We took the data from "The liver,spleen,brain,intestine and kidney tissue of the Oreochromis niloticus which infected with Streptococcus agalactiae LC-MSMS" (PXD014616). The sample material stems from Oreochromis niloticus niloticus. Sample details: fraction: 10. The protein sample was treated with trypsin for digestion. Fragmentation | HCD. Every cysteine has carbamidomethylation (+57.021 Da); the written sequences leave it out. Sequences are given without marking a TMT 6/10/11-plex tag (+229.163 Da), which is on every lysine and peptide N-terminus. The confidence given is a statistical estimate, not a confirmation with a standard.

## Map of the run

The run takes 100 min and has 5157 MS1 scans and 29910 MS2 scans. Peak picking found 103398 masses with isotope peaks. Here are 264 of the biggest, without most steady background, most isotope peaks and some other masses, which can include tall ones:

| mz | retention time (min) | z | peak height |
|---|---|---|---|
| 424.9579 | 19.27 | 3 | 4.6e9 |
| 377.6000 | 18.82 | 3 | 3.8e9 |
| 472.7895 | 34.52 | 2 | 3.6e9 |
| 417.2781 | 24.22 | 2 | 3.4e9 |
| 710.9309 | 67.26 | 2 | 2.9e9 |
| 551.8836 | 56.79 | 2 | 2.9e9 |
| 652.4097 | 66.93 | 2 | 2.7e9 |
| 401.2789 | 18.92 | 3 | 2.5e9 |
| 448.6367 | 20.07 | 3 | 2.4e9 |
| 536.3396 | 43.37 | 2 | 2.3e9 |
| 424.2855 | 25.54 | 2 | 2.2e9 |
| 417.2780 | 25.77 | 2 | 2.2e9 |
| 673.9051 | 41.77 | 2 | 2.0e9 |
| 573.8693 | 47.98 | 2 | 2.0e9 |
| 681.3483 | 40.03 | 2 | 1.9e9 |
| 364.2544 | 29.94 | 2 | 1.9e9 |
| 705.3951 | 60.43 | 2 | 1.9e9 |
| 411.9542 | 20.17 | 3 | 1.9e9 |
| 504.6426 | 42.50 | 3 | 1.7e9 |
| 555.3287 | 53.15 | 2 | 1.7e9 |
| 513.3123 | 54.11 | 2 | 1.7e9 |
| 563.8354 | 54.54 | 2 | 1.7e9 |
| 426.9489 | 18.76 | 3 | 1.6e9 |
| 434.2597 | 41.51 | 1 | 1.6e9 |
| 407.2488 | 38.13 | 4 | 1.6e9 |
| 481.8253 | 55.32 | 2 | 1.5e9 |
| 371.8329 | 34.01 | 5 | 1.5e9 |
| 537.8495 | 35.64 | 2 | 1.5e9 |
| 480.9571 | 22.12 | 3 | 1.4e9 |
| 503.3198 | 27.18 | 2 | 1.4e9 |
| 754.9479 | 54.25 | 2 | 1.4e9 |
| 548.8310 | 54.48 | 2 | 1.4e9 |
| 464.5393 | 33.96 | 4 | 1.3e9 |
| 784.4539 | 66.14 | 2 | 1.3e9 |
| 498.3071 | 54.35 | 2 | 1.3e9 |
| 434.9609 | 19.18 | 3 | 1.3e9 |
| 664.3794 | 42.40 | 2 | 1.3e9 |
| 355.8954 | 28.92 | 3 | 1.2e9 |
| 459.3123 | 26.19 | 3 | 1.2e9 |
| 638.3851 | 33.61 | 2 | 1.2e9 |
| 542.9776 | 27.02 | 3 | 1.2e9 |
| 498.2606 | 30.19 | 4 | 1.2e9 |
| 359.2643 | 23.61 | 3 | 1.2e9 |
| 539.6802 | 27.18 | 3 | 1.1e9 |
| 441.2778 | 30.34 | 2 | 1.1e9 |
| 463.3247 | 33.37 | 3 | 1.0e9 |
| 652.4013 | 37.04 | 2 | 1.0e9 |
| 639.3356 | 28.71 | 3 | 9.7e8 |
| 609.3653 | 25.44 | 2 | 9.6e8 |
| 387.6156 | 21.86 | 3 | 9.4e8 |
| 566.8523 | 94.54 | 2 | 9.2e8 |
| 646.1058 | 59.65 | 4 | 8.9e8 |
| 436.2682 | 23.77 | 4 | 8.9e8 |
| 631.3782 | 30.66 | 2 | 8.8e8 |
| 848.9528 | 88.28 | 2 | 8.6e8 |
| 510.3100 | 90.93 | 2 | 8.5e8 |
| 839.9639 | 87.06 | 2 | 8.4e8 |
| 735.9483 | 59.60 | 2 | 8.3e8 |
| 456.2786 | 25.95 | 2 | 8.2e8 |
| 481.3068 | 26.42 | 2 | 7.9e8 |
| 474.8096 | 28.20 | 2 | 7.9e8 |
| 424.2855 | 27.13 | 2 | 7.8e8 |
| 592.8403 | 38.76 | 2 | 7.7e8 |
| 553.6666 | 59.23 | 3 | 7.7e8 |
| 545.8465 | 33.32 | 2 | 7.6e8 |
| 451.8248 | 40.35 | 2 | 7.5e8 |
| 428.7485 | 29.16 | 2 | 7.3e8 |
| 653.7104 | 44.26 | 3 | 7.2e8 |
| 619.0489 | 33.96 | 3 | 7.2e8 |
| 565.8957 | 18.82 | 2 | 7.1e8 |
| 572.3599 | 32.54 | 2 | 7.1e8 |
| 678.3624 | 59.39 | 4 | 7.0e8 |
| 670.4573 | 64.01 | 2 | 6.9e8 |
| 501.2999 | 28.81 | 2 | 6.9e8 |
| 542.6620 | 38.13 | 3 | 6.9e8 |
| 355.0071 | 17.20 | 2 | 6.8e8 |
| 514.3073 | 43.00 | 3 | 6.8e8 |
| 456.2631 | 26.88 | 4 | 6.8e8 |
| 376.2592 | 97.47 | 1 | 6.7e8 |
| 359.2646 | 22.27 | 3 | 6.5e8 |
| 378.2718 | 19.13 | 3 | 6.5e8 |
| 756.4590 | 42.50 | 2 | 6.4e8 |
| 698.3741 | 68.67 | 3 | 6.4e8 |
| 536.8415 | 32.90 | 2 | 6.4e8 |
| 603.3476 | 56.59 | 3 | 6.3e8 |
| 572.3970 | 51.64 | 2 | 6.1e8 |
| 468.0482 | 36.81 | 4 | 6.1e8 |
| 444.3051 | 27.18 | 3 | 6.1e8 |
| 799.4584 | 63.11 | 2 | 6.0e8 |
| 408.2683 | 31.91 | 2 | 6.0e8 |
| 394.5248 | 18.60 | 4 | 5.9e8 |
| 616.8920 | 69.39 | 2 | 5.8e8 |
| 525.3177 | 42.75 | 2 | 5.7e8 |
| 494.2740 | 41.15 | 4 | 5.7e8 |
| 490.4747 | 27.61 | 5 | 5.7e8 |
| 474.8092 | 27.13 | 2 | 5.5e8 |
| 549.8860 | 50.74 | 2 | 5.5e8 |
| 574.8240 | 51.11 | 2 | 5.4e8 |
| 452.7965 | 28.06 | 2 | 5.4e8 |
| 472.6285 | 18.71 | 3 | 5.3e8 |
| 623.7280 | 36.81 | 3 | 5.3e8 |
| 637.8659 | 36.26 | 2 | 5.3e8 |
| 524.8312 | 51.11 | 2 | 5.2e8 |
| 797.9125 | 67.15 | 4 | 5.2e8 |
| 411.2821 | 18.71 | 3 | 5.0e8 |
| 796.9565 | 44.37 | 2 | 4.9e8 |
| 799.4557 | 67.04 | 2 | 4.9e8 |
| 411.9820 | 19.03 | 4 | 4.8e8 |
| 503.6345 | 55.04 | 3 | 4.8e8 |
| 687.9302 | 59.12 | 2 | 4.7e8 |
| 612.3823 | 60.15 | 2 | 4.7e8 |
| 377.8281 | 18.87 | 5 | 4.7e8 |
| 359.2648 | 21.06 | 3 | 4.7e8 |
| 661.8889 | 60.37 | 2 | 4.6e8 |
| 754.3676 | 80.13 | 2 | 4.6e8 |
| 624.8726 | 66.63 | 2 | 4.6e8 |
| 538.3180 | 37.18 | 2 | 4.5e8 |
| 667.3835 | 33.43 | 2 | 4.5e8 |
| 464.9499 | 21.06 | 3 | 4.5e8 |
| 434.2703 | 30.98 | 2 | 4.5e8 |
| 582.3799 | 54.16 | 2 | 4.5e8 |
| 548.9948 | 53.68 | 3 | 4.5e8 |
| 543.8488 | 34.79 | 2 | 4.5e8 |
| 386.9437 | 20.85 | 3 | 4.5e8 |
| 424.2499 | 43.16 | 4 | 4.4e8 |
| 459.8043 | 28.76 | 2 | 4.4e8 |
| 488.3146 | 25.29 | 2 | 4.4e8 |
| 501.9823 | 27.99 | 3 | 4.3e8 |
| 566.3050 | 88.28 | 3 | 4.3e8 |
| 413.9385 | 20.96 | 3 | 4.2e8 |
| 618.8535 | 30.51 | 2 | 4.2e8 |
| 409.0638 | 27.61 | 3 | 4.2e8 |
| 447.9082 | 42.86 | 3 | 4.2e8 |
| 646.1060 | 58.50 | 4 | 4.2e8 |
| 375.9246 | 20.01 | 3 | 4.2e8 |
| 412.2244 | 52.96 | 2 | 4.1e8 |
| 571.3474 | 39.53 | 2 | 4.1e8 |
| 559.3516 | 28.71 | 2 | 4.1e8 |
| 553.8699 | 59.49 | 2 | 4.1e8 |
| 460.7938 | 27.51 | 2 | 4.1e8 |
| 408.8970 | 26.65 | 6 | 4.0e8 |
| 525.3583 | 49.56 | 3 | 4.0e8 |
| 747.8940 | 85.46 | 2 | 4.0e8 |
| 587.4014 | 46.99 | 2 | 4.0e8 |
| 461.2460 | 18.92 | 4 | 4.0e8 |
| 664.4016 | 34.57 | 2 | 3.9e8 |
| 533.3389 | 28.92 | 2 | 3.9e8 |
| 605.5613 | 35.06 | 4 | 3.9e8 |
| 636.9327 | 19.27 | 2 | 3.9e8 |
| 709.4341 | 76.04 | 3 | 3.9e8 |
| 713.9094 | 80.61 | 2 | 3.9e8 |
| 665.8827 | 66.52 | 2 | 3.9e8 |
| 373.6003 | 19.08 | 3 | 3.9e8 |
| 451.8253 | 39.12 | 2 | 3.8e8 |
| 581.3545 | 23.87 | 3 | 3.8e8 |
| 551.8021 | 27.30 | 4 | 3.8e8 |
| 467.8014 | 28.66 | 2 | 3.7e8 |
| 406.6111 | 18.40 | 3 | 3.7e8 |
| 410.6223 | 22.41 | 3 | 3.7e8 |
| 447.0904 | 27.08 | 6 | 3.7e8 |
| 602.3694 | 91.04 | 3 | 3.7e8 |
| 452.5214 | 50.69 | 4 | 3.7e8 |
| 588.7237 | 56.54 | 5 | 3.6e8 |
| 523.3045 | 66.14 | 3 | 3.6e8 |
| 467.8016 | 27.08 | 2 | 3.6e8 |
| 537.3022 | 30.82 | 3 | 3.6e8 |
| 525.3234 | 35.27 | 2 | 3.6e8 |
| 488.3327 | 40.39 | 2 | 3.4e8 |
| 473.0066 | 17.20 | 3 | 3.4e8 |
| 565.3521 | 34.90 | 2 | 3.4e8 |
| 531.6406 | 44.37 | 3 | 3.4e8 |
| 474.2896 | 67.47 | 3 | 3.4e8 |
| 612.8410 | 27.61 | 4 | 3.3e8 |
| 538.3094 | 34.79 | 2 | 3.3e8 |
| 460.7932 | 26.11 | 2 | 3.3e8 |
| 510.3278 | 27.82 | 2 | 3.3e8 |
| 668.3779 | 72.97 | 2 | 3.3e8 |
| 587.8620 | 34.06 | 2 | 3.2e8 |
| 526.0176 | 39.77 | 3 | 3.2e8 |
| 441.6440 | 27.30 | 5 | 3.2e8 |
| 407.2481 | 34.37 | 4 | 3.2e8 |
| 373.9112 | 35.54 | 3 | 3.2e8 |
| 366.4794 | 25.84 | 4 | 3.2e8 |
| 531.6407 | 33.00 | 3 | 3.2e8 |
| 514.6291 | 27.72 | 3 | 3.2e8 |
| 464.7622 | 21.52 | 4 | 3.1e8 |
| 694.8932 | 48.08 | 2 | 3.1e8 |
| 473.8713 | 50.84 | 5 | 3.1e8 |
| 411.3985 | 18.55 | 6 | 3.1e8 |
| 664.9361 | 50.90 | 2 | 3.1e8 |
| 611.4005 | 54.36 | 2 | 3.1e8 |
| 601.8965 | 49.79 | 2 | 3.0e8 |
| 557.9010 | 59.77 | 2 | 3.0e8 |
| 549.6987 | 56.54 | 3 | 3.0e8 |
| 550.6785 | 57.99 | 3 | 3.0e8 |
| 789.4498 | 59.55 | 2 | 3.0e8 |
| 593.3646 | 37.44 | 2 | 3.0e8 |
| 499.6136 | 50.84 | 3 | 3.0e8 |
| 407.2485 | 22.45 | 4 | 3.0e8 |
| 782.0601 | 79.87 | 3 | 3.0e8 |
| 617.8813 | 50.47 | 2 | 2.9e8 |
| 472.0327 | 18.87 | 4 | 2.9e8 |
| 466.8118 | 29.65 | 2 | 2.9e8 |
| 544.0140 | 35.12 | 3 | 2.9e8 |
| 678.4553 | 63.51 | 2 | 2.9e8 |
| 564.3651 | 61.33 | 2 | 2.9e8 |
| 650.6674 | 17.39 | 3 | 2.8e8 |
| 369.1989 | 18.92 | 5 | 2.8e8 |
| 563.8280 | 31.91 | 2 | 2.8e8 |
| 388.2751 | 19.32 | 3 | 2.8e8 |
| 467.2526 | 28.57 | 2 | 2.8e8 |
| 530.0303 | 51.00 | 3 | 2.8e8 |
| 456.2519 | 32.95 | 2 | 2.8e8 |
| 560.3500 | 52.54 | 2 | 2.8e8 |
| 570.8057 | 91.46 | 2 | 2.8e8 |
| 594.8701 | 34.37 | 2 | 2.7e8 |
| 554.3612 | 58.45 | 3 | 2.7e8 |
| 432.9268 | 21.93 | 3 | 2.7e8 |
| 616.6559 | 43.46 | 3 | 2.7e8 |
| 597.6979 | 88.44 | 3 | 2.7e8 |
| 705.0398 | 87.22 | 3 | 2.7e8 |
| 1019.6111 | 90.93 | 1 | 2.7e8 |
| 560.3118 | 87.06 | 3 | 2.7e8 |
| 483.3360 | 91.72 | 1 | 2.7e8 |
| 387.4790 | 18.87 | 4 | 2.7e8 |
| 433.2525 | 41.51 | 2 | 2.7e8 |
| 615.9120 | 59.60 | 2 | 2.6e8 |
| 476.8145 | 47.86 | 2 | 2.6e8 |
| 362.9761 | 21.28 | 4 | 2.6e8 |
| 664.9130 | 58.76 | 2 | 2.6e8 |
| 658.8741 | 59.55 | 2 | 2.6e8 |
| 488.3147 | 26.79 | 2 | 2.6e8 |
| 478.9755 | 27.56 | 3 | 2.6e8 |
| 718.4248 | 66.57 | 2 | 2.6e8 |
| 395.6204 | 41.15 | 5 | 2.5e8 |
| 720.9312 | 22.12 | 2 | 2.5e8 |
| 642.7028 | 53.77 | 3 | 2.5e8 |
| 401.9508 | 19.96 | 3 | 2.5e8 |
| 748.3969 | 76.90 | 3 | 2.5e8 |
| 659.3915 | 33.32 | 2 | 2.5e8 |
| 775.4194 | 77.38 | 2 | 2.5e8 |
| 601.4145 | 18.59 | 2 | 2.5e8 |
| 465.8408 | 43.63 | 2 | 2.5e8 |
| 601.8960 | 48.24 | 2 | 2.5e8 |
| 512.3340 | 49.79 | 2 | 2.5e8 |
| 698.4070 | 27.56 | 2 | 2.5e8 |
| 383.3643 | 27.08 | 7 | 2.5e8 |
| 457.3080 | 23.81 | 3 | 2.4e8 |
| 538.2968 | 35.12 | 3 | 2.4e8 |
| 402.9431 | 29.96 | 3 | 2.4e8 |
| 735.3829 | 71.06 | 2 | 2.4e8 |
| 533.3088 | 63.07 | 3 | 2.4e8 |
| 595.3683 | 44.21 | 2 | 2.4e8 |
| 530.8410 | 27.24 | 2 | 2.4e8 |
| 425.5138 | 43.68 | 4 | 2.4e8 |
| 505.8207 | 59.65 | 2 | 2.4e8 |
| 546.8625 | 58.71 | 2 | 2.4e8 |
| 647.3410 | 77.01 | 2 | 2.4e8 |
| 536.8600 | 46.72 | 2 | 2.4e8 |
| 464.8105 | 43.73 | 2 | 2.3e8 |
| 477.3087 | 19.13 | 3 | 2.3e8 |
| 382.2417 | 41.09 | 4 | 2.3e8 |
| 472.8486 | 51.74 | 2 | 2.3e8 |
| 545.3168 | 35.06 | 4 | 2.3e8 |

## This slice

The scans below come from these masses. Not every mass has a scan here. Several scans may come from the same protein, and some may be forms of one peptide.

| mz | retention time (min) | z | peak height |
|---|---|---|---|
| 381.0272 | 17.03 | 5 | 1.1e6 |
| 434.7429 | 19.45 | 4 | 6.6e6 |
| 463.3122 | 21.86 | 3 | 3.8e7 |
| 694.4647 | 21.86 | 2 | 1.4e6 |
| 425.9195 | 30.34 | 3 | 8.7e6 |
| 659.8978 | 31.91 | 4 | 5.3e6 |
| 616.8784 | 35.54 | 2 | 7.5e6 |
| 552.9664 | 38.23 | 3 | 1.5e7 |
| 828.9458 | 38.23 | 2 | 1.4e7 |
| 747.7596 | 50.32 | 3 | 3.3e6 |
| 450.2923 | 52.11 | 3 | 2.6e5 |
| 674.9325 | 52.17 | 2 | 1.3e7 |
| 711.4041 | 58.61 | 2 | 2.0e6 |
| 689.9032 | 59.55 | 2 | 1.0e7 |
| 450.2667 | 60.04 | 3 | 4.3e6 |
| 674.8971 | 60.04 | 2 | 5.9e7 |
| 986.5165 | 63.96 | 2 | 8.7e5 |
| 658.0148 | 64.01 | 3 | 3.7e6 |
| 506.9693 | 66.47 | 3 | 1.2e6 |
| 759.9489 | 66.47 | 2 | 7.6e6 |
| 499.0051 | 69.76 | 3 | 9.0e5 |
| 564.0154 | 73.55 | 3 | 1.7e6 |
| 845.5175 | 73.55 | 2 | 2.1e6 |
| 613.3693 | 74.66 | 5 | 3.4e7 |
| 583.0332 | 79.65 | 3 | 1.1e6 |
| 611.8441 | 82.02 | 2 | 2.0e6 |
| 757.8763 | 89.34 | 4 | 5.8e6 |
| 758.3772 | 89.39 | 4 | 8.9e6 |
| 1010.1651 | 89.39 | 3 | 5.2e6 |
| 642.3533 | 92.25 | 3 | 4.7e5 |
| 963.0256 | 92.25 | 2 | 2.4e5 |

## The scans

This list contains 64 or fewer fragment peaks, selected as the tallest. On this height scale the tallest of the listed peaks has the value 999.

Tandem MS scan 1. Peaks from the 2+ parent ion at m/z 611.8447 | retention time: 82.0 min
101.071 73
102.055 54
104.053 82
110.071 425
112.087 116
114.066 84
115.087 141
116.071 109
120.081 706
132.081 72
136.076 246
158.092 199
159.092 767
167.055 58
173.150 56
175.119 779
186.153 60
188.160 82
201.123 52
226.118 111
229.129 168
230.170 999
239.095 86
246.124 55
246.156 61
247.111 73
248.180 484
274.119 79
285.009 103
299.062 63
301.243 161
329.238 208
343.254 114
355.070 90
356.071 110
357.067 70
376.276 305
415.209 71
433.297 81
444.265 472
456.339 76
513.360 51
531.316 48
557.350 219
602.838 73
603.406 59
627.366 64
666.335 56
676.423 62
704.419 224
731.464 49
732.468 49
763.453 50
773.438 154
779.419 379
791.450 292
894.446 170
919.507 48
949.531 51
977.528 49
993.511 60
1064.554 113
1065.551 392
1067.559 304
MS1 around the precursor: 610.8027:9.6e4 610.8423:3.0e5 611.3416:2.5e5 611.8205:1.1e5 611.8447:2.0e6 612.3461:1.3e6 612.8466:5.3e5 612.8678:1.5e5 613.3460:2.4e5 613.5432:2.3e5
Annotated peaks: y1+ = 175.119, y2+ = 246.156, y5+ = 666.335, y7+ = 894.446, b1+ = 329.238, b3+ = 557.350, b4+ = 704.419, b6+ = 977.528, y1-NH3+ = 158.092, y2-NH3+ = 229.129, a1+ = 301.243, a4+ = 676.423, a6+ = 949.531, prec-H2O++ = 602.838, imm(E) = 102.055, imm(R-NH3) = 112.087, imm(F) = 120.081, cleaved tag = 230.170
Potential peptides:
#1 VVEFCIAR, 65%
#2 none of these, 35%

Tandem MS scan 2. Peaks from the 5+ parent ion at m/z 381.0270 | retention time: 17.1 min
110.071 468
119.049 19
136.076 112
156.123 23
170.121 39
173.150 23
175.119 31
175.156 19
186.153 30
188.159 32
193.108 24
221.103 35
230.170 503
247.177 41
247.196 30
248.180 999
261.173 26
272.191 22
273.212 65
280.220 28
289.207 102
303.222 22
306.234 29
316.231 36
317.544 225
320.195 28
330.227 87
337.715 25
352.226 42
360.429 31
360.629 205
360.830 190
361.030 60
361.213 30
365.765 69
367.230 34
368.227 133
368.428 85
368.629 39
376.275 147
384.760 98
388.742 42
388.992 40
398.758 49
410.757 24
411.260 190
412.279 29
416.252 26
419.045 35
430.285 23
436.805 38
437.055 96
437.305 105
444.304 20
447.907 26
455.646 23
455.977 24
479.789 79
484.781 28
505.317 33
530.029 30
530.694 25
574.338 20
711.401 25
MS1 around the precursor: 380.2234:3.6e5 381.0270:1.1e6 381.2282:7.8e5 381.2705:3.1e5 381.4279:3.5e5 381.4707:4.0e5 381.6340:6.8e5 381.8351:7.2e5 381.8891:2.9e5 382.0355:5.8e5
Annotated peaks: nothing assigned
Potential peptides: unassigned

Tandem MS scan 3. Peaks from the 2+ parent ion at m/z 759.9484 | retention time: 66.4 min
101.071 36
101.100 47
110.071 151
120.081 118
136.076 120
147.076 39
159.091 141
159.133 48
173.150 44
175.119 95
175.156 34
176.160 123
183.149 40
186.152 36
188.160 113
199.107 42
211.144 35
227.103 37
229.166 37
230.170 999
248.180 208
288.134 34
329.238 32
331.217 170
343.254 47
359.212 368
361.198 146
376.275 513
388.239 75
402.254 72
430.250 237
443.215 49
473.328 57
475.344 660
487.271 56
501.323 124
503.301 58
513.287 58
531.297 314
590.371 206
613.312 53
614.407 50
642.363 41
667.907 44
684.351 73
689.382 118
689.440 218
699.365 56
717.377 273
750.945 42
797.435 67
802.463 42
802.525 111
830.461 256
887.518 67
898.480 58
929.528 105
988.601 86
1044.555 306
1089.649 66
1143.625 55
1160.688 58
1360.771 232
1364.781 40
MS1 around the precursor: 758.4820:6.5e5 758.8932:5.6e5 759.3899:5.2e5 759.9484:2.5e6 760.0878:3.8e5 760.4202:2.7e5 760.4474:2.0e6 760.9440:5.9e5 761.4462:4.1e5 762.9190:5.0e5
Annotated peaks: y1+ = 376.275, y2+ = 475.344, y3+ = 590.371, y4+ = 689.440, y5+ = 802.525, y6+ = 988.601, y7+ = 1089.649, y8+ = 1160.688, b1+ = 359.212, b2+ = 430.250, b3+ = 531.297, b4+ = 717.377, b5+ = 830.461, b6+ = 929.528, b7+ = 1044.555, b8+ = 1143.625, b3-H2O+ = 513.287, b4-H2O+ = 699.365, a1+ = 331.217, a2+ = 402.254, a3+ = 503.301, a4+ = 689.382, a5+ = 802.463, prec-H2O++ = 750.945, int. TW = 288.134, imm(W) = 159.091, cleaved tag = 230.170
Potential peptides:
#1 EATWIVDVK, 99%

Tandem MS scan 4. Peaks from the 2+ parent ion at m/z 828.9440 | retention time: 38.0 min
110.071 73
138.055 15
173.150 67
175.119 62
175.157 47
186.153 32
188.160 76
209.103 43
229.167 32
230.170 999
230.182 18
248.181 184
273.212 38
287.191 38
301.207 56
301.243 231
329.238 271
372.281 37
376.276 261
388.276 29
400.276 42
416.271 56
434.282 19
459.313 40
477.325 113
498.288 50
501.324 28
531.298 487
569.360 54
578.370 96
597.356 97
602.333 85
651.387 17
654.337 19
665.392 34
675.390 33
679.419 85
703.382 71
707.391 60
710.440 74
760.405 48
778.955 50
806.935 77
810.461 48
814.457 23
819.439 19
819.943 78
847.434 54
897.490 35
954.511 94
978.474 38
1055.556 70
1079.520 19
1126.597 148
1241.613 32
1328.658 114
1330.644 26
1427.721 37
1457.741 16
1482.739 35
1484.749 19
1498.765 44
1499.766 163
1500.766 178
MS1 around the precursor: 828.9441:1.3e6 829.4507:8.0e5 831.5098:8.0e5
Annotated peaks: y1+ = 376.276, y2+ = 477.325, y3+ = 578.370, y4+ = 679.419, y5+ = 810.461, y6+ = 897.490, y7+ = 954.511, y8+ = 1055.556, y9+ = 1126.597, y10+ = 1241.613, y11+ = 1328.658, b1+ = 329.238, b2+ = 416.271, b3+ = 531.298, b4+ = 602.333, b5+ = 703.382, b6+ = 760.405, b7+ = 847.434, b8+ = 978.474, b9+ = 1079.520, y2-H2O+ = 459.313, a1+ = 301.243, a2+ = 388.276, a5+ = 675.390, a7+ = 819.439, prec-H2O++ = 819.943, cleaved tag = 230.170
Potential peptides:
#1 VSDATGSMTTTK, 99%

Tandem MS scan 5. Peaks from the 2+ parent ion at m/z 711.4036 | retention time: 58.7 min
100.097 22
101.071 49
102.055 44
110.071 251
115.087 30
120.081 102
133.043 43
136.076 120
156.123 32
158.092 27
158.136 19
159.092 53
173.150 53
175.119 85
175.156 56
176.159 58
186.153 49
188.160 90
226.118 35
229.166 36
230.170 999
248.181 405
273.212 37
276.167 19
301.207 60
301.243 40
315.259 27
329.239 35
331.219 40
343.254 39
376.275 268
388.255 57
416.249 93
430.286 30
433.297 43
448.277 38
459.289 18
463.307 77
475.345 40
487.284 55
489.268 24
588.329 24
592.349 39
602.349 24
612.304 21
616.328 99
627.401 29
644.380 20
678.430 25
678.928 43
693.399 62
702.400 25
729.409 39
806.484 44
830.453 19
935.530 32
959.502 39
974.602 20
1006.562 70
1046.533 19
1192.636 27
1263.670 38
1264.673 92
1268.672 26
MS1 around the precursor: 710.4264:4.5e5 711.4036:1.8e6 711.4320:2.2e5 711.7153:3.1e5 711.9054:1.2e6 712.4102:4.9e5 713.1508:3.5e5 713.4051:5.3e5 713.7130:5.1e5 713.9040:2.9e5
Annotated peaks: y1+ = 376.275, y2+ = 463.307, y3+ = 592.349, y4+ = 693.399, y5+ = 806.484, y6+ = 935.530, y7+ = 1006.562, b1+ = 416.249, b2+ = 487.284, b3+ = 616.328, b4+ = 729.409, b5+ = 830.453, b6+ = 959.502, b7+ = 1046.533, a1+ = 388.255, a2+ = 459.289, a3+ = 588.329, prec-H2O++ = 702.400, imm(E) = 102.055, imm(W) = 159.092, cleaved tag = 230.170
Potential peptides:
#1 WAELTESK, 99%

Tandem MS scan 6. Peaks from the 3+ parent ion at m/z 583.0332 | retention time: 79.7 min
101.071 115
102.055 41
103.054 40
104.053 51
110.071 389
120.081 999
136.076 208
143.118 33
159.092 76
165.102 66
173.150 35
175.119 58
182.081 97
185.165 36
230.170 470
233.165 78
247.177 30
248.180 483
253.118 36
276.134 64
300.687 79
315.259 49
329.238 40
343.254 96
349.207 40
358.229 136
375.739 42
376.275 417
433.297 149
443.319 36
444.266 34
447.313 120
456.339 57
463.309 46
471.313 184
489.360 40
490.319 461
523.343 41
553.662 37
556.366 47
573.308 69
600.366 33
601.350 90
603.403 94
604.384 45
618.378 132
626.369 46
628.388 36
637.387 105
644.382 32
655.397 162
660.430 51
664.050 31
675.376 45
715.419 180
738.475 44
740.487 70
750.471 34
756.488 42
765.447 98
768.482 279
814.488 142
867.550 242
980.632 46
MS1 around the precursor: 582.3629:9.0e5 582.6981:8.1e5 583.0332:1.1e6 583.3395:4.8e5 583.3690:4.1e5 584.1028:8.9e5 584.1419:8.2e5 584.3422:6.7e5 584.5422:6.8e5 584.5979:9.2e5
Annotated peaks: y1+ = 376.275, y2+ = 447.313, y4+ = 603.403, b1+ = 329.238, b3+ = 556.366, b5+ = 756.488, b5-H2O+ = 738.475, imm(Q) = 101.071, imm(F) = 120.081, cleaved tag = 230.170
Potential peptides:
#1 VVQLSLFQGVAK, 55%
#2 none of these, 45%

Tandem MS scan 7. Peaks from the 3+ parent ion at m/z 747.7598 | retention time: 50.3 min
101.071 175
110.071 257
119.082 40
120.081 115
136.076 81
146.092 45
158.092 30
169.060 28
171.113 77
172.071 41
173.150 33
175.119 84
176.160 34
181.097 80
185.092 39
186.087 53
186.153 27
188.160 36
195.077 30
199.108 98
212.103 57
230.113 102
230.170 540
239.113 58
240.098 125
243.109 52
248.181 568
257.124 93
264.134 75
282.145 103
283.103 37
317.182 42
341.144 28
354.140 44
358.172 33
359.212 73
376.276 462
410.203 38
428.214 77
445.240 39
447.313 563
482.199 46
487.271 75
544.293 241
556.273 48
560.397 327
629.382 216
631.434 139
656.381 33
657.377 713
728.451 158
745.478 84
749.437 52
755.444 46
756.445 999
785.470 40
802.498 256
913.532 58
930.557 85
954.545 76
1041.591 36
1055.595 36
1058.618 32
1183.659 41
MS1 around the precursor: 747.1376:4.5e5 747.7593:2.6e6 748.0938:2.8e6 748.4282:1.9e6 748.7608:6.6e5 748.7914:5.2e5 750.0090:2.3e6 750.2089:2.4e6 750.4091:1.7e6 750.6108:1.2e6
Annotated peaks: y1+ = 376.276, y2+ = 447.313, y3+ = 560.397, y4+ = 631.434, y5+ = 745.478, y6+ = 802.498, y7+ = 930.557, y8+ = 1058.618, b1+ = 359.212, b2+ = 487.271, b3+ = 544.293, b4+ = 657.377, b5+ = 756.445, b7+ = 954.545, b8+ = 1055.595, b9+ = 1183.659, y5-NH3+ = 728.451, y6-NH3+ = 785.470, y7-NH3+ = 913.532, y8-NH3+ = 1041.591, a4+ = 629.382, int. QG-CO = 158.092, int. GL = 171.113, int. GN = 172.071, int. PT-H2O = 181.097, int. QG = 186.087, int. PT = 199.108, int. TQ-H2O = 212.103, int. TQ = 230.113, int. GNA = 243.109, int. QQ = 257.124, int. TQQ = 358.172, int. PTTQ = 428.214, int. PTTQQ = 556.273, imm(Q) = 101.071, cleaved tag = 230.170
Potential peptides:
#1 EQGLVPTTQQQGNALAK, 99%

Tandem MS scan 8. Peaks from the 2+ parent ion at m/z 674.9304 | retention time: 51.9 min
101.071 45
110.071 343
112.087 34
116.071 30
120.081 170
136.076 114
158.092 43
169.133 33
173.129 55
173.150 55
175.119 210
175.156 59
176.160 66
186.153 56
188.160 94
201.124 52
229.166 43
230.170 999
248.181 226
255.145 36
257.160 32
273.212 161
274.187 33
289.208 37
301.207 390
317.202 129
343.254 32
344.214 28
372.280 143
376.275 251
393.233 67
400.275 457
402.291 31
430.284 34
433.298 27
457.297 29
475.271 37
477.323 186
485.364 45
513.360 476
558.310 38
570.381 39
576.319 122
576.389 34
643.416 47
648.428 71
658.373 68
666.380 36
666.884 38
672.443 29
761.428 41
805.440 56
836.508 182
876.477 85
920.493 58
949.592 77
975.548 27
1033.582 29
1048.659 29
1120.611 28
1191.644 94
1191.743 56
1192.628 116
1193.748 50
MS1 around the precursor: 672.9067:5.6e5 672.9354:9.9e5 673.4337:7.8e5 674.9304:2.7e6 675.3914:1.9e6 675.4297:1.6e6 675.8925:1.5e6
Annotated peaks: y1+ = 376.275, y2+ = 477.323, y3+ = 576.389, y5+ = 836.508, y6+ = 949.592, y7+ = 1048.659, b1+ = 301.207, b2+ = 400.275, b3+ = 513.360, a1+ = 273.212, a2+ = 372.280, a3+ = 485.364, imm(Y) = 136.076, cleaved tag = 230.170
Potential peptides:
#1 AVLYPVTK, 99%

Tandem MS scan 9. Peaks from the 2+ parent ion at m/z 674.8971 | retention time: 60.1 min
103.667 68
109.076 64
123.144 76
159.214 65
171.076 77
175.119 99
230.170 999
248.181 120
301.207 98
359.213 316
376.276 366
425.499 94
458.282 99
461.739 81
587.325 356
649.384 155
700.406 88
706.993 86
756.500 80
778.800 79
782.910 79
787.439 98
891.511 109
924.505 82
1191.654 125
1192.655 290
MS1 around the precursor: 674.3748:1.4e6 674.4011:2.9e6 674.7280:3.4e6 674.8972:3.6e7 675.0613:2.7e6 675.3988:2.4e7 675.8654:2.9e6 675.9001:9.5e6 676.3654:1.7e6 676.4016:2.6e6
Annotated peaks: y1+ = 376.276, y3+ = 649.384, y5+ = 891.511, b1+ = 359.213, b2+ = 458.282, b3+ = 587.325, b4+ = 700.406, b5+ = 787.439, cleaved tag = 230.170
Potential peptides:
#1 EVELSWK, 85%
#2 none of these, 15%

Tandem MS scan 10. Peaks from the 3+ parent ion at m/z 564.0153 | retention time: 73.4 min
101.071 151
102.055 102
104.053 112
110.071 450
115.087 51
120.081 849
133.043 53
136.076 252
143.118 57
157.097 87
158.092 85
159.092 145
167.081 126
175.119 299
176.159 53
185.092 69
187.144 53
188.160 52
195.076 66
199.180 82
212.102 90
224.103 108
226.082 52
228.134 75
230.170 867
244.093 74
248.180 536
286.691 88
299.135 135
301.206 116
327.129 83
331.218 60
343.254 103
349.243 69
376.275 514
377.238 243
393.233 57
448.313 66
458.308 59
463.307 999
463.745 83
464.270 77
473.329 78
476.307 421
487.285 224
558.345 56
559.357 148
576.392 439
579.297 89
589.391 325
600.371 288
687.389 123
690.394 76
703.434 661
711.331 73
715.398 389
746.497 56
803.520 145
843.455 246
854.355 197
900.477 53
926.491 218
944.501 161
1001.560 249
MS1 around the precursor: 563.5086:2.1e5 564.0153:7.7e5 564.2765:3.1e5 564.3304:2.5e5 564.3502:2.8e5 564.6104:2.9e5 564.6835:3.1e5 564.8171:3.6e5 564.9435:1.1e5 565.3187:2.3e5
Annotated peaks: y1+ = 376.275, y2+ = 463.307, y3+ = 576.392, y5+ = 746.497, y6+ = 803.520, b1+ = 377.238, b2+ = 476.307, b3+ = 589.391, b4+ = 703.434, b8+ = 1001.560, a1+ = 349.243, a2+ = 448.313, int. PS-CO = 157.097, int. PS-H2O = 167.081, int. PS = 185.092, int. NP = 212.102, int. IN = 228.134, int. NPS = 299.135, imm(F) = 120.081, cleaved tag = 230.170
Potential peptides:
#1 FVINPSGGLISK, 99%

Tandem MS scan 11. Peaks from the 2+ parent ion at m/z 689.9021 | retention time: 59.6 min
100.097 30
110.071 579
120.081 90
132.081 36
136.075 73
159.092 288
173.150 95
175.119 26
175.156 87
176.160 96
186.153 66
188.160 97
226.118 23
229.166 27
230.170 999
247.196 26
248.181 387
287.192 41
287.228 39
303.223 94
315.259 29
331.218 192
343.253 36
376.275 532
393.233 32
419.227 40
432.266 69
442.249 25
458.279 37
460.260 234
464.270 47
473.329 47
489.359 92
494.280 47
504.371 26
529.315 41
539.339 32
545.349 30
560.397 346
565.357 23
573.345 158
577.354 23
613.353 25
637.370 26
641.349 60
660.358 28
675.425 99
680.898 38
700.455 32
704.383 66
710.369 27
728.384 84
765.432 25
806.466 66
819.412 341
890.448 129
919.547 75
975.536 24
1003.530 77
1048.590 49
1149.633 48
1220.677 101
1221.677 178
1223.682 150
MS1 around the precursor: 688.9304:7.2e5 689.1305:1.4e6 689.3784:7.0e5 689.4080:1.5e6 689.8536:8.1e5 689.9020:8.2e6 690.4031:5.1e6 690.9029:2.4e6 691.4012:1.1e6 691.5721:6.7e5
Annotated peaks: y1+ = 376.275, y2+ = 489.359, y3+ = 560.397, y4+ = 675.425, y5+ = 806.466, y6+ = 919.547, y7+ = 1048.590, b1+ = 331.218, b2+ = 460.260, b3+ = 573.345, b4+ = 704.383, b5+ = 819.412, b6+ = 890.448, b7+ = 1003.530, b2-H2O+ = 442.249, a1+ = 303.223, a2+ = 432.266, a3+ = 545.349, a7+ = 975.536, prec-H2O++ = 680.898, cleaved tag = 230.170
Potential peptides:
#1 TELMDAIK, 99%

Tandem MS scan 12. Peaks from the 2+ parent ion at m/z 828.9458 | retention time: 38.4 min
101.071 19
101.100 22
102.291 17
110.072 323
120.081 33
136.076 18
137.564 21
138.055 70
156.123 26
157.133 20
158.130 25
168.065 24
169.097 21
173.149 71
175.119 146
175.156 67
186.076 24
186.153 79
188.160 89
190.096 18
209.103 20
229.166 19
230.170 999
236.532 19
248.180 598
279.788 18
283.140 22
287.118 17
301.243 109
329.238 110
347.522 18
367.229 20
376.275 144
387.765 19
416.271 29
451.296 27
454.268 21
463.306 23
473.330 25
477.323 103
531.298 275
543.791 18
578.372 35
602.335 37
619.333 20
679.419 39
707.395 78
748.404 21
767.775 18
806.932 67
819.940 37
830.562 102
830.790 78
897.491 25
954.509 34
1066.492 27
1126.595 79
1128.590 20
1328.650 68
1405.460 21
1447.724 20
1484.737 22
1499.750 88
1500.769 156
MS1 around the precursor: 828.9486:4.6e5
The same precursor as scan 4 and at about the same time. The peaks in common include that scan's y1+, y2+, y3+, y4+, y6+, y7+, y9+ and y11+.
Annotated peaks: y1+ = 376.275, y2+ = 477.323, y3+ = 578.372, y4+ = 679.419, y6+ = 897.491, y7+ = 954.509, y9+ = 1126.595, y11+ = 1328.650, b1+ = 329.238, b2+ = 416.271, b3+ = 531.298, b4+ = 602.335, a1+ = 301.243, prec-H2O++ = 819.940, cleaved tag = 230.170
Potential peptides:
#1 VSDATGSMTTTK, 99%

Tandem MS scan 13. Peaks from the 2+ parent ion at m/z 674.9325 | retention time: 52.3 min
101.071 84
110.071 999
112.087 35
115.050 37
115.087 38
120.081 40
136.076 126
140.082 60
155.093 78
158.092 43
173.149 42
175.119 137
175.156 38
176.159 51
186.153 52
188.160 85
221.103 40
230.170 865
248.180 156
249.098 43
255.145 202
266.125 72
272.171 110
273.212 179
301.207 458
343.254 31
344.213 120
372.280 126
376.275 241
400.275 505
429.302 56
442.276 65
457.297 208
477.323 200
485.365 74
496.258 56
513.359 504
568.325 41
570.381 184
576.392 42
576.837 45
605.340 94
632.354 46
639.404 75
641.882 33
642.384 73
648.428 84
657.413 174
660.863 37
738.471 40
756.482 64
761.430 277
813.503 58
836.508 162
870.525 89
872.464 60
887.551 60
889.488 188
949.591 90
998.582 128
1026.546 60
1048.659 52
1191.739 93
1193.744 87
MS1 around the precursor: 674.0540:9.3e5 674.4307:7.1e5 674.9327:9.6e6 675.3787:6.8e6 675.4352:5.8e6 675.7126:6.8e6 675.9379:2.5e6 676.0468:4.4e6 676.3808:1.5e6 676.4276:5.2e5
The same precursor as scan 8 and at about the same time. Shared peaks include scan 8's b2+, b3+, y1+, y2+, y3+, y5+, y6+ and y7+.
Annotated peaks: y1+ = 376.275, y2+ = 477.323, y3+ = 576.392, y5+ = 836.508, y6+ = 949.591, y7+ = 1048.659, b1+ = 301.207, b2+ = 400.275, b3+ = 513.359, a1+ = 273.212, a2+ = 372.280, a3+ = 485.365, imm(Y) = 136.076, cleaved tag = 230.170
Potential peptides:
#1 AVLYPVTK, 99%

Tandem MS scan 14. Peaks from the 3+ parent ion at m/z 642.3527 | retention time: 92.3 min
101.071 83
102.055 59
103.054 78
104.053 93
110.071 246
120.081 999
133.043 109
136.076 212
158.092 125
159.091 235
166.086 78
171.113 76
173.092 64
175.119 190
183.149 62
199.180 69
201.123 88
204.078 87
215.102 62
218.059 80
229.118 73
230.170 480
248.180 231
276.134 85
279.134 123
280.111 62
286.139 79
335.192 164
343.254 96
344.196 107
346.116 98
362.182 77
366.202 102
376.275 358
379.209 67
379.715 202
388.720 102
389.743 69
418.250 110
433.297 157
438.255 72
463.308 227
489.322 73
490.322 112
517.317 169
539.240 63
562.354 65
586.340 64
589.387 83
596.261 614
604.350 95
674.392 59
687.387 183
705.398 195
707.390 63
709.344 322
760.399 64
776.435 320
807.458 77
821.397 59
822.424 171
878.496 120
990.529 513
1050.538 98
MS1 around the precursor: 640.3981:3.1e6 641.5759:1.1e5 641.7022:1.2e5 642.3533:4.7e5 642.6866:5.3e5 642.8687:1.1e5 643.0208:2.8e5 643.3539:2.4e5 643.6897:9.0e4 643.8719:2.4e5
Annotated peaks: y1+ = 175.119, y3+ = 379.209, y4+ = 539.240, y5+ = 596.261, y6+ = 709.344, y7+ = 822.424, y9+ = 1050.538, b2+ = 418.250, b3+ = 517.317, b4+ = 604.350, b5+ = 705.398, b6+ = 776.435, b8+ = 990.529, y1-NH3+ = 158.092, y3-NH3+ = 362.182, b4-H2O+ = 586.340, b5-H2O+ = 687.387, a3+ = 489.322, int. AV = 171.113, int. TA = 173.092, int. TV = 201.123, int. VD = 215.102, int. GC = 218.059, int. DL = 229.118, int. AVD = 286.139, imm(F) = 120.081, imm(C(cam)) = 133.043, cleaved tag = 230.170
Potential peptides:
#1 STVSTAVDLLLGCFGR, 99%

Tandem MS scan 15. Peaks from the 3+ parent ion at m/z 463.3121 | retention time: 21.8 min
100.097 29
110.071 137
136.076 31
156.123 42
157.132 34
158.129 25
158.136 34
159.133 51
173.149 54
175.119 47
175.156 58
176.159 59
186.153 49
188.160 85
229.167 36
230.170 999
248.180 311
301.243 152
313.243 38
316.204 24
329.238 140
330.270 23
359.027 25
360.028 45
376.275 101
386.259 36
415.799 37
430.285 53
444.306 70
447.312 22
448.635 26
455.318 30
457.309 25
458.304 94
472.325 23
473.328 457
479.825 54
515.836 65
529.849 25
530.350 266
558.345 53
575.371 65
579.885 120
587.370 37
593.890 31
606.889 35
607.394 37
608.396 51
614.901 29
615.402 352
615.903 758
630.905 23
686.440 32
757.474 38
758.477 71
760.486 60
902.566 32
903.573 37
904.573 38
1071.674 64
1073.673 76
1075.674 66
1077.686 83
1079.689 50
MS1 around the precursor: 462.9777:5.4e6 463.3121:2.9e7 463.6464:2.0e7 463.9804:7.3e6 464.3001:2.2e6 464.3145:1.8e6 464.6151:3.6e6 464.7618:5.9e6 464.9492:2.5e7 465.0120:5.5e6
Annotated peaks: y1+ = 376.275, y2+ = 473.328, y3++ = 415.799, b2+ = 444.306, b4+ = 558.345, b5++ = 458.304, y2-H2O+ = 455.318, a4+ = 530.350, prec-H2O+++ = 457.309, cleaved tag = 230.170
Potential peptides:
#1 TLGGKPK, 55%
#2 none of these, 45%

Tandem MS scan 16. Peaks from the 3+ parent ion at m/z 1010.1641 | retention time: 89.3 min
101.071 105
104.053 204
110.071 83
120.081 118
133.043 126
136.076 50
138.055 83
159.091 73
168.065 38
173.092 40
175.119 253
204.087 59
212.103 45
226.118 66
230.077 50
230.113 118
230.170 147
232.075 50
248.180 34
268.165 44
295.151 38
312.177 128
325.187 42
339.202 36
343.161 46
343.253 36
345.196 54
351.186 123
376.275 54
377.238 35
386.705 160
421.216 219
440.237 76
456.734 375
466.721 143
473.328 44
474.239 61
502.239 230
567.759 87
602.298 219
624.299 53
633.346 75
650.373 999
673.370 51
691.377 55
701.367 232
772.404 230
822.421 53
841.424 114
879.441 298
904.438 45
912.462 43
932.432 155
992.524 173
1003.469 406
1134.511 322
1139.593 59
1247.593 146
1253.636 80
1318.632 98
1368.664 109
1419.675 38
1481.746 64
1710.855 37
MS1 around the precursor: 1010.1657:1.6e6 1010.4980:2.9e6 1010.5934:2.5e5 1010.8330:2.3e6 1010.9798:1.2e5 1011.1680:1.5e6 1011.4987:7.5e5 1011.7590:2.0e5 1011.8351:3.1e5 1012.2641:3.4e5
Annotated peaks: y1+ = 175.119, y2+ = 312.177, y3+ = 440.237, y5+ = 650.373, y7+ = 822.421, y8+ = 879.441, y9+ = 992.524, y10+ = 1139.593, y11+ = 1253.636, y12+ = 1368.664, y13+ = 1481.746, y15+ = 1710.855, b1+ = 345.196, b2+ = 474.239, b3+ = 602.298, b4+ = 701.367, b5+ = 772.404, b6+ = 932.432, b7+ = 1003.469, b8+ = 1134.511, b9+ = 1247.593, b10+ = 1318.632, b11+ = 1419.675, y2-NH3+ = 295.151, y5-NH3+ = 633.346, a4+ = 673.370, a6+ = 904.438, int. AT = 173.092, int. TQ-H2O = 212.103, int. DN = 230.077, int. TQ = 230.113, int. AC = 232.075, int. PIQ = 339.202, int. LDN = 343.161, imm(Q) = 101.071, imm(M) = 104.053, imm(H) = 110.071, imm(F) = 120.081, imm(C(cam)) = 133.043, cleaved tag = 230.170
Potential peptides:
#1 DEQVACAMLATQLDNFLGGDPIQHR, 99%

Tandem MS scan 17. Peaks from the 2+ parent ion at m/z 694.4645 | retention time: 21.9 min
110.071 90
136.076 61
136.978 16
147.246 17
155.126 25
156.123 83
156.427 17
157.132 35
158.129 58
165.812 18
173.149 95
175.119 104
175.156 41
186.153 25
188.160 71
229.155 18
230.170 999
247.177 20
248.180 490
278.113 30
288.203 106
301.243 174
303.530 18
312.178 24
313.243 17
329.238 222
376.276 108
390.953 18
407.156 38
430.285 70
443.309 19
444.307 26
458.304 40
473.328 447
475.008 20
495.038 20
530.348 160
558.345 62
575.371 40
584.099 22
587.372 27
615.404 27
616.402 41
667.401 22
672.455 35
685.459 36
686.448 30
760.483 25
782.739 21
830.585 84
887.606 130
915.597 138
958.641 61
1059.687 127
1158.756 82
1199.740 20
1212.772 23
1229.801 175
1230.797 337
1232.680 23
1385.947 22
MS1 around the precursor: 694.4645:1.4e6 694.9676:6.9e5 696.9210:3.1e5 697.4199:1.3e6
Annotated peaks: y1+ = 376.276, y2+ = 473.328, y3+ = 830.585, y4+ = 887.606, b4+ = 558.345, b5+ = 915.597, b5++ = 458.304, a4+ = 530.348, prec-H2O++ = 685.459, cleaved tag = 230.170
Potential peptides:
#1 TLGGKPK, 75%
#2 none of these, 25%

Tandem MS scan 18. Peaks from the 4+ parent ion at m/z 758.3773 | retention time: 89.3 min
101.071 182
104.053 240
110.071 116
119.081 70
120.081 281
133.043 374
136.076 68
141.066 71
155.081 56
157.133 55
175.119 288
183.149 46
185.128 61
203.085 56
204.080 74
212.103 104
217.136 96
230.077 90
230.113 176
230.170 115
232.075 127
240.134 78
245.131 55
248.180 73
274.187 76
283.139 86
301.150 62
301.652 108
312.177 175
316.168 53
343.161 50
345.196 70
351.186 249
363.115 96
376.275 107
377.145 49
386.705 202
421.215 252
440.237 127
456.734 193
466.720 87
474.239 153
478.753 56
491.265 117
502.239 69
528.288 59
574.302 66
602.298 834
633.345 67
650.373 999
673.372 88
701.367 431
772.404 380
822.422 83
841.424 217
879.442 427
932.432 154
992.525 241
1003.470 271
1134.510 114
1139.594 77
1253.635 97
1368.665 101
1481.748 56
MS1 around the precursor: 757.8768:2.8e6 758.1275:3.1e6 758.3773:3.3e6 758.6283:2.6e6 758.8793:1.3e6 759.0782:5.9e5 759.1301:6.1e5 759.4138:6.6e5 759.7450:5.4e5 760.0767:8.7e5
Annotated peaks: y1+ = 175.119, y2+ = 312.177, y3+ = 440.237, y5+ = 650.373, y7+ = 822.422, y8+ = 879.442, y9+ = 992.525, y10+ = 1139.594, y11+ = 1253.635, y12+ = 1368.665, y13+ = 1481.748, b1+ = 345.196, b2+ = 474.239, b3+ = 602.298, b4+ = 701.367, b5+ = 772.404, b6+ = 932.432, b7+ = 1003.470, b8+ = 1134.510, y5-NH3+ = 633.345, a3+ = 574.302, a4+ = 673.372, int. LA-CO = 157.133, int. LA = 185.128, int. AM = 203.085, int. AC-CO = 204.080, int. TQ-H2O = 212.103, int. ML-CO = 217.136, int. DN = 230.077, int. TQ = 230.113, int. AC = 232.075, int. ML = 245.131, int. ATQ-H2O = 283.139, int. ATQ = 301.150, int. AML = 316.168, int. LDN = 343.161, int. CAM = 363.115, int. DNF = 377.145, imm(Q) = 101.071, imm(M) = 104.053, imm(H) = 110.071, imm(F) = 120.081, imm(C(cam)) = 133.043, cleaved tag = 230.170
Potential peptides:
#1 DEQVACAMLATQLDNFLGGDPIQHR as its M+2 isotope, 98%

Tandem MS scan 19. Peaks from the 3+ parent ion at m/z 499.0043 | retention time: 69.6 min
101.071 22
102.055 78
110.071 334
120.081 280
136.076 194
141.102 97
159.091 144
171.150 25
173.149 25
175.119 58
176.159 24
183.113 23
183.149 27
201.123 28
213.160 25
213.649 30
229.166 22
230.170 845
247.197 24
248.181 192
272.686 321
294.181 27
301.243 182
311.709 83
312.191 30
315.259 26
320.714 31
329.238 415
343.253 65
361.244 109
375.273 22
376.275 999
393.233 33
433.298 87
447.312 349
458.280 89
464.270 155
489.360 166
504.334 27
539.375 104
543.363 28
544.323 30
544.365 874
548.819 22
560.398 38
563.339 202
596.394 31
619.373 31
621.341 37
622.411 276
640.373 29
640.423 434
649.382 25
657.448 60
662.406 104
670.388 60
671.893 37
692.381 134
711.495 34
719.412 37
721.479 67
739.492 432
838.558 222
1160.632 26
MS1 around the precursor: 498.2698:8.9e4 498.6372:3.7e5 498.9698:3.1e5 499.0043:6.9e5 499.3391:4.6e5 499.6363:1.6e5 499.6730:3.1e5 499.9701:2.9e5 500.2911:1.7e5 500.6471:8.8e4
Annotated peaks: y1+ = 376.275, y2+ = 447.312, y3+ = 544.365, y3++ = 272.686, y4+ = 657.448, b1+ = 329.238, b3+ = 539.375, b4+ = 640.423, b5+ = 739.492, b6+ = 838.558, y4-NH3++ = 320.714, b4-H2O+ = 622.411, b5-H2O+ = 721.479, a1+ = 301.243, a5+ = 711.495, int. TV-H2O = 183.113, int. TV = 201.123, int. VI = 213.160, int. PIT-H2O = 294.181, int. PIT = 312.191, cleaved tag = 230.170
Potential peptides:
#1 VPITVVIPAK, 99%

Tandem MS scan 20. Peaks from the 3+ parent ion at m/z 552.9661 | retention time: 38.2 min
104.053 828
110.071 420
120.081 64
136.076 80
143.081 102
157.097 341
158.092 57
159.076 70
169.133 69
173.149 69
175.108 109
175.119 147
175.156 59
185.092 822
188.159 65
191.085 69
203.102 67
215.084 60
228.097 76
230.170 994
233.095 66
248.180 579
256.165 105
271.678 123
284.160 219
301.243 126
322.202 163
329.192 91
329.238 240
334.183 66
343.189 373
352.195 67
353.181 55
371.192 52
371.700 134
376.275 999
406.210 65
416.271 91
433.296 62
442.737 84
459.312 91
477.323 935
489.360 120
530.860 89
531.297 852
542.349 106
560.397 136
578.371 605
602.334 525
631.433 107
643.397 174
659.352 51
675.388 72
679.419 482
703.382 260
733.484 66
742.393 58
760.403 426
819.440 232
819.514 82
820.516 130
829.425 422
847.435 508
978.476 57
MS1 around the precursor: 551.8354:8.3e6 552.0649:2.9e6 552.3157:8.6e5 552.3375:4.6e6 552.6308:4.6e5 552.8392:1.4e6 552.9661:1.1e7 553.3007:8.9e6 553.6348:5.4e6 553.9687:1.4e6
The same neutral mass as scan 12, at another charge and at about the same time. Recurring here: that scan's b1+, b2+, b3+, b4+, y1+, y2+, y3+ and y4+.
Annotated peaks: y1+ = 376.275, y2+ = 477.323, y3+ = 578.371, y4+ = 679.419, b1+ = 329.238, b2+ = 416.271, b3+ = 531.297, b4+ = 602.334, b5+ = 703.382, b6+ = 760.403, b7+ = 847.435, b8+ = 978.476, y2-H2O+ = 459.312, b6-H2O+ = 742.393, b7-H2O+ = 829.425, a1+ = 301.243, a5+ = 675.388, a7+ = 819.440, int. TG = 159.076, int. TT-CO = 175.108, int. TT-H2O = 185.092, int. TT = 203.102, int. MT-H2O = 215.084, int. MT = 233.095, imm(M) = 104.053, cleaved tag = 230.170
Potential peptides:
#1 VSDATGSMTTTK, 99%

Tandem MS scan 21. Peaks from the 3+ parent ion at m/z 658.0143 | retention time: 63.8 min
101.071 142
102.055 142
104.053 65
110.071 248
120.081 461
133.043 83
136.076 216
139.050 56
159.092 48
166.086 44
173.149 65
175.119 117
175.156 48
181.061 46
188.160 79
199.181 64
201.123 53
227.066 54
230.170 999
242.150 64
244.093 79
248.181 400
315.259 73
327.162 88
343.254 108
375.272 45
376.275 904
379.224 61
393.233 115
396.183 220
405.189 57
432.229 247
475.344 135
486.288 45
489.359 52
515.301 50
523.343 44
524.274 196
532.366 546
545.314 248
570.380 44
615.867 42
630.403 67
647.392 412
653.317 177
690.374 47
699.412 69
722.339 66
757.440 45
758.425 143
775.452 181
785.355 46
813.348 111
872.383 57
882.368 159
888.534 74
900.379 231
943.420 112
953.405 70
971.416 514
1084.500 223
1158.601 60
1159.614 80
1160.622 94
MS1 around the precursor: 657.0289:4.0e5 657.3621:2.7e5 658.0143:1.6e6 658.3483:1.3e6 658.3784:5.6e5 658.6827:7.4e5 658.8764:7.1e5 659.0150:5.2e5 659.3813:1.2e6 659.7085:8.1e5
Annotated peaks: y1+ = 376.275, y2+ = 475.344, y3+ = 532.366, y4+ = 647.392, y5+ = 775.452, y6+ = 888.534, b1+ = 393.233, b2+ = 524.274, b3+ = 653.317, b4+ = 813.348, b5+ = 900.379, b6+ = 971.416, b7+ = 1084.500, y5-H2O+ = 757.440, y5-NH3+ = 758.425, y5-H2O++ = 379.224, b5-H2O+ = 882.368, b6-H2O+ = 953.405, a4+ = 785.355, a5+ = 872.383, a6+ = 943.420, int. LQ = 242.150, int. QD = 244.093, imm(Q) = 101.071, imm(E) = 102.055, imm(M) = 104.053, imm(C(cam)) = 133.043, imm(Y) = 136.076, cleaved tag = 230.170
Potential peptides:
#1 YMECSALLQDGVK, 99%

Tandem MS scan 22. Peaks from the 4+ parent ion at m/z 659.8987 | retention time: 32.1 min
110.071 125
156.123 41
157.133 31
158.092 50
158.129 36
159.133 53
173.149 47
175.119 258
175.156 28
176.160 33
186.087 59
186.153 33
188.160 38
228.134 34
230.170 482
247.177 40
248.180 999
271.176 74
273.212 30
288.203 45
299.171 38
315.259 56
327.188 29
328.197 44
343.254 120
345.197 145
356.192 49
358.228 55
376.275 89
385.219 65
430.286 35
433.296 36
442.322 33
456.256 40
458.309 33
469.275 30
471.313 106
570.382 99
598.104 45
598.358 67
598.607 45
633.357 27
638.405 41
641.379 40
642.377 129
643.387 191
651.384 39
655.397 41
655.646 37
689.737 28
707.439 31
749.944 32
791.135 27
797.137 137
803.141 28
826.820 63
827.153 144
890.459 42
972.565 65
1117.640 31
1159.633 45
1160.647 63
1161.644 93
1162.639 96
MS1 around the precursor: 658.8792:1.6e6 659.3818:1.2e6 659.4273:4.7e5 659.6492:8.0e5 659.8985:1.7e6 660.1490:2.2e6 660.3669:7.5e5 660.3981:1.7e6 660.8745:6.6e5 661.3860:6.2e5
Annotated peaks: nothing assigned
Potential peptides: not identified

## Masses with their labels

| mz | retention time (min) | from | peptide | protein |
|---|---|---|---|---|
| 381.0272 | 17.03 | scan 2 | unknown | - |
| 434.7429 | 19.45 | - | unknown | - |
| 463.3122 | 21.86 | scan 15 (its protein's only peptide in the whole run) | TLGGKPK (uncertain) | Caspase-8 (I3KF39), if the peptide is right (rests on one peptide) |
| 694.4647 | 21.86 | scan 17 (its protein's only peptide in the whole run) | TLGGKPK (uncertain) | Caspase-8 (I3KF39), if the peptide is right (rests on one peptide) |
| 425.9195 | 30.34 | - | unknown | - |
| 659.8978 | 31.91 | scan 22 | unknown | - |
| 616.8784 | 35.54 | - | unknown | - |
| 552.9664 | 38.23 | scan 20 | VSDATGSMTTTK | CAPG |
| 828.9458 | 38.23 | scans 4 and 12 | VSDATGSMTTTK | CAPG |
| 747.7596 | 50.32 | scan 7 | EQGLVPTTQQQGNALAK | rhogd |
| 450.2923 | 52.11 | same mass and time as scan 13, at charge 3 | AVLYPVTK | rhogd |
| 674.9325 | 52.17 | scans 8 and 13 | AVLYPVTK | rhogd |
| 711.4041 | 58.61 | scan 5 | WAELTESK | TPP2 |
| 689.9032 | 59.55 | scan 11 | TELMDAIK | PSMD6 |
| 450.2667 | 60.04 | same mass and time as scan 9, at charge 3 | EVELSWK | CAPG |
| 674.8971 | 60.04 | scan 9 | EVELSWK | CAPG |
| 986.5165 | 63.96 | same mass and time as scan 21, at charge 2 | YMECSALLQDGVK | rhogd |
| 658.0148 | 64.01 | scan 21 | YMECSALLQDGVK | rhogd |
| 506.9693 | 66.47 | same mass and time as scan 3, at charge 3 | EATWIVDVK | scp2a |
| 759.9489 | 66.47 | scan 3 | EATWIVDVK | scp2a |
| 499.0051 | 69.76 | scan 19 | VPITVVIPAK | TPP2 |
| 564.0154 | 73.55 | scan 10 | FVINPSGGLISK | scp2a |
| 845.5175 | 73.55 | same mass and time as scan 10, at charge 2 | FVINPSGGLISK | scp2a |
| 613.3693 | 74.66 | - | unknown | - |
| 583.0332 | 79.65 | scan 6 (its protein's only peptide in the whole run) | VVQLSLFQGVAK (uncertain) | PPWD1, if the peptide is right (rests on one peptide) |
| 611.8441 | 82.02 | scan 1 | VVEFCIAR (uncertain) | TPP2, if the peptide is right |
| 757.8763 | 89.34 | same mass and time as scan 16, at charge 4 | DEQVACAMLATQLDNFLGGDPIQHR | CAPG |
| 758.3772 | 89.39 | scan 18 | DEQVACAMLATQLDNFLGGDPIQHR as its M+2 isotope | CAPG |
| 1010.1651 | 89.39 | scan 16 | DEQVACAMLATQLDNFLGGDPIQHR | CAPG |
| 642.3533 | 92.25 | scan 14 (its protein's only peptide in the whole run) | STVSTAVDLLLGCFGR | ARG1 (rests on one peptide) |
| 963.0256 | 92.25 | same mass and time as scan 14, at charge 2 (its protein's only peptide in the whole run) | STVSTAVDLLLGCFGR | ARG1 (rests on one peptide) |

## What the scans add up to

- Scans 3 and 10: 2 peptides of Sterol carrier protein 2 (scp2a, A0A669F3B1). These scans cover residues 357-368 and 484-492 of its 560 residues.
- Scans 4, 9, 12, 16, 18 and 20: 3 peptides of Macrophage-capping protein (CAPG, A0A669BKC4). These scans cover residues 88-112, 166-172 and 266-277 of its 361 residues.
- Scans 5 and 19: 2 peptides of Tripeptidyl-peptidase 2 (TPP2, A0A669EWT9). These scans cover residues 630-639 and 1201-1208 of its 1277 residues. Scan 1 may belong here too.
- Scans 7, 8, 13 and 21: 3 peptides of Rho-related GTP-binding protein RhoG (rhogd, I3KXP1). These scans cover residues 131-147, 154-166 and 175-182 of its 191 residues.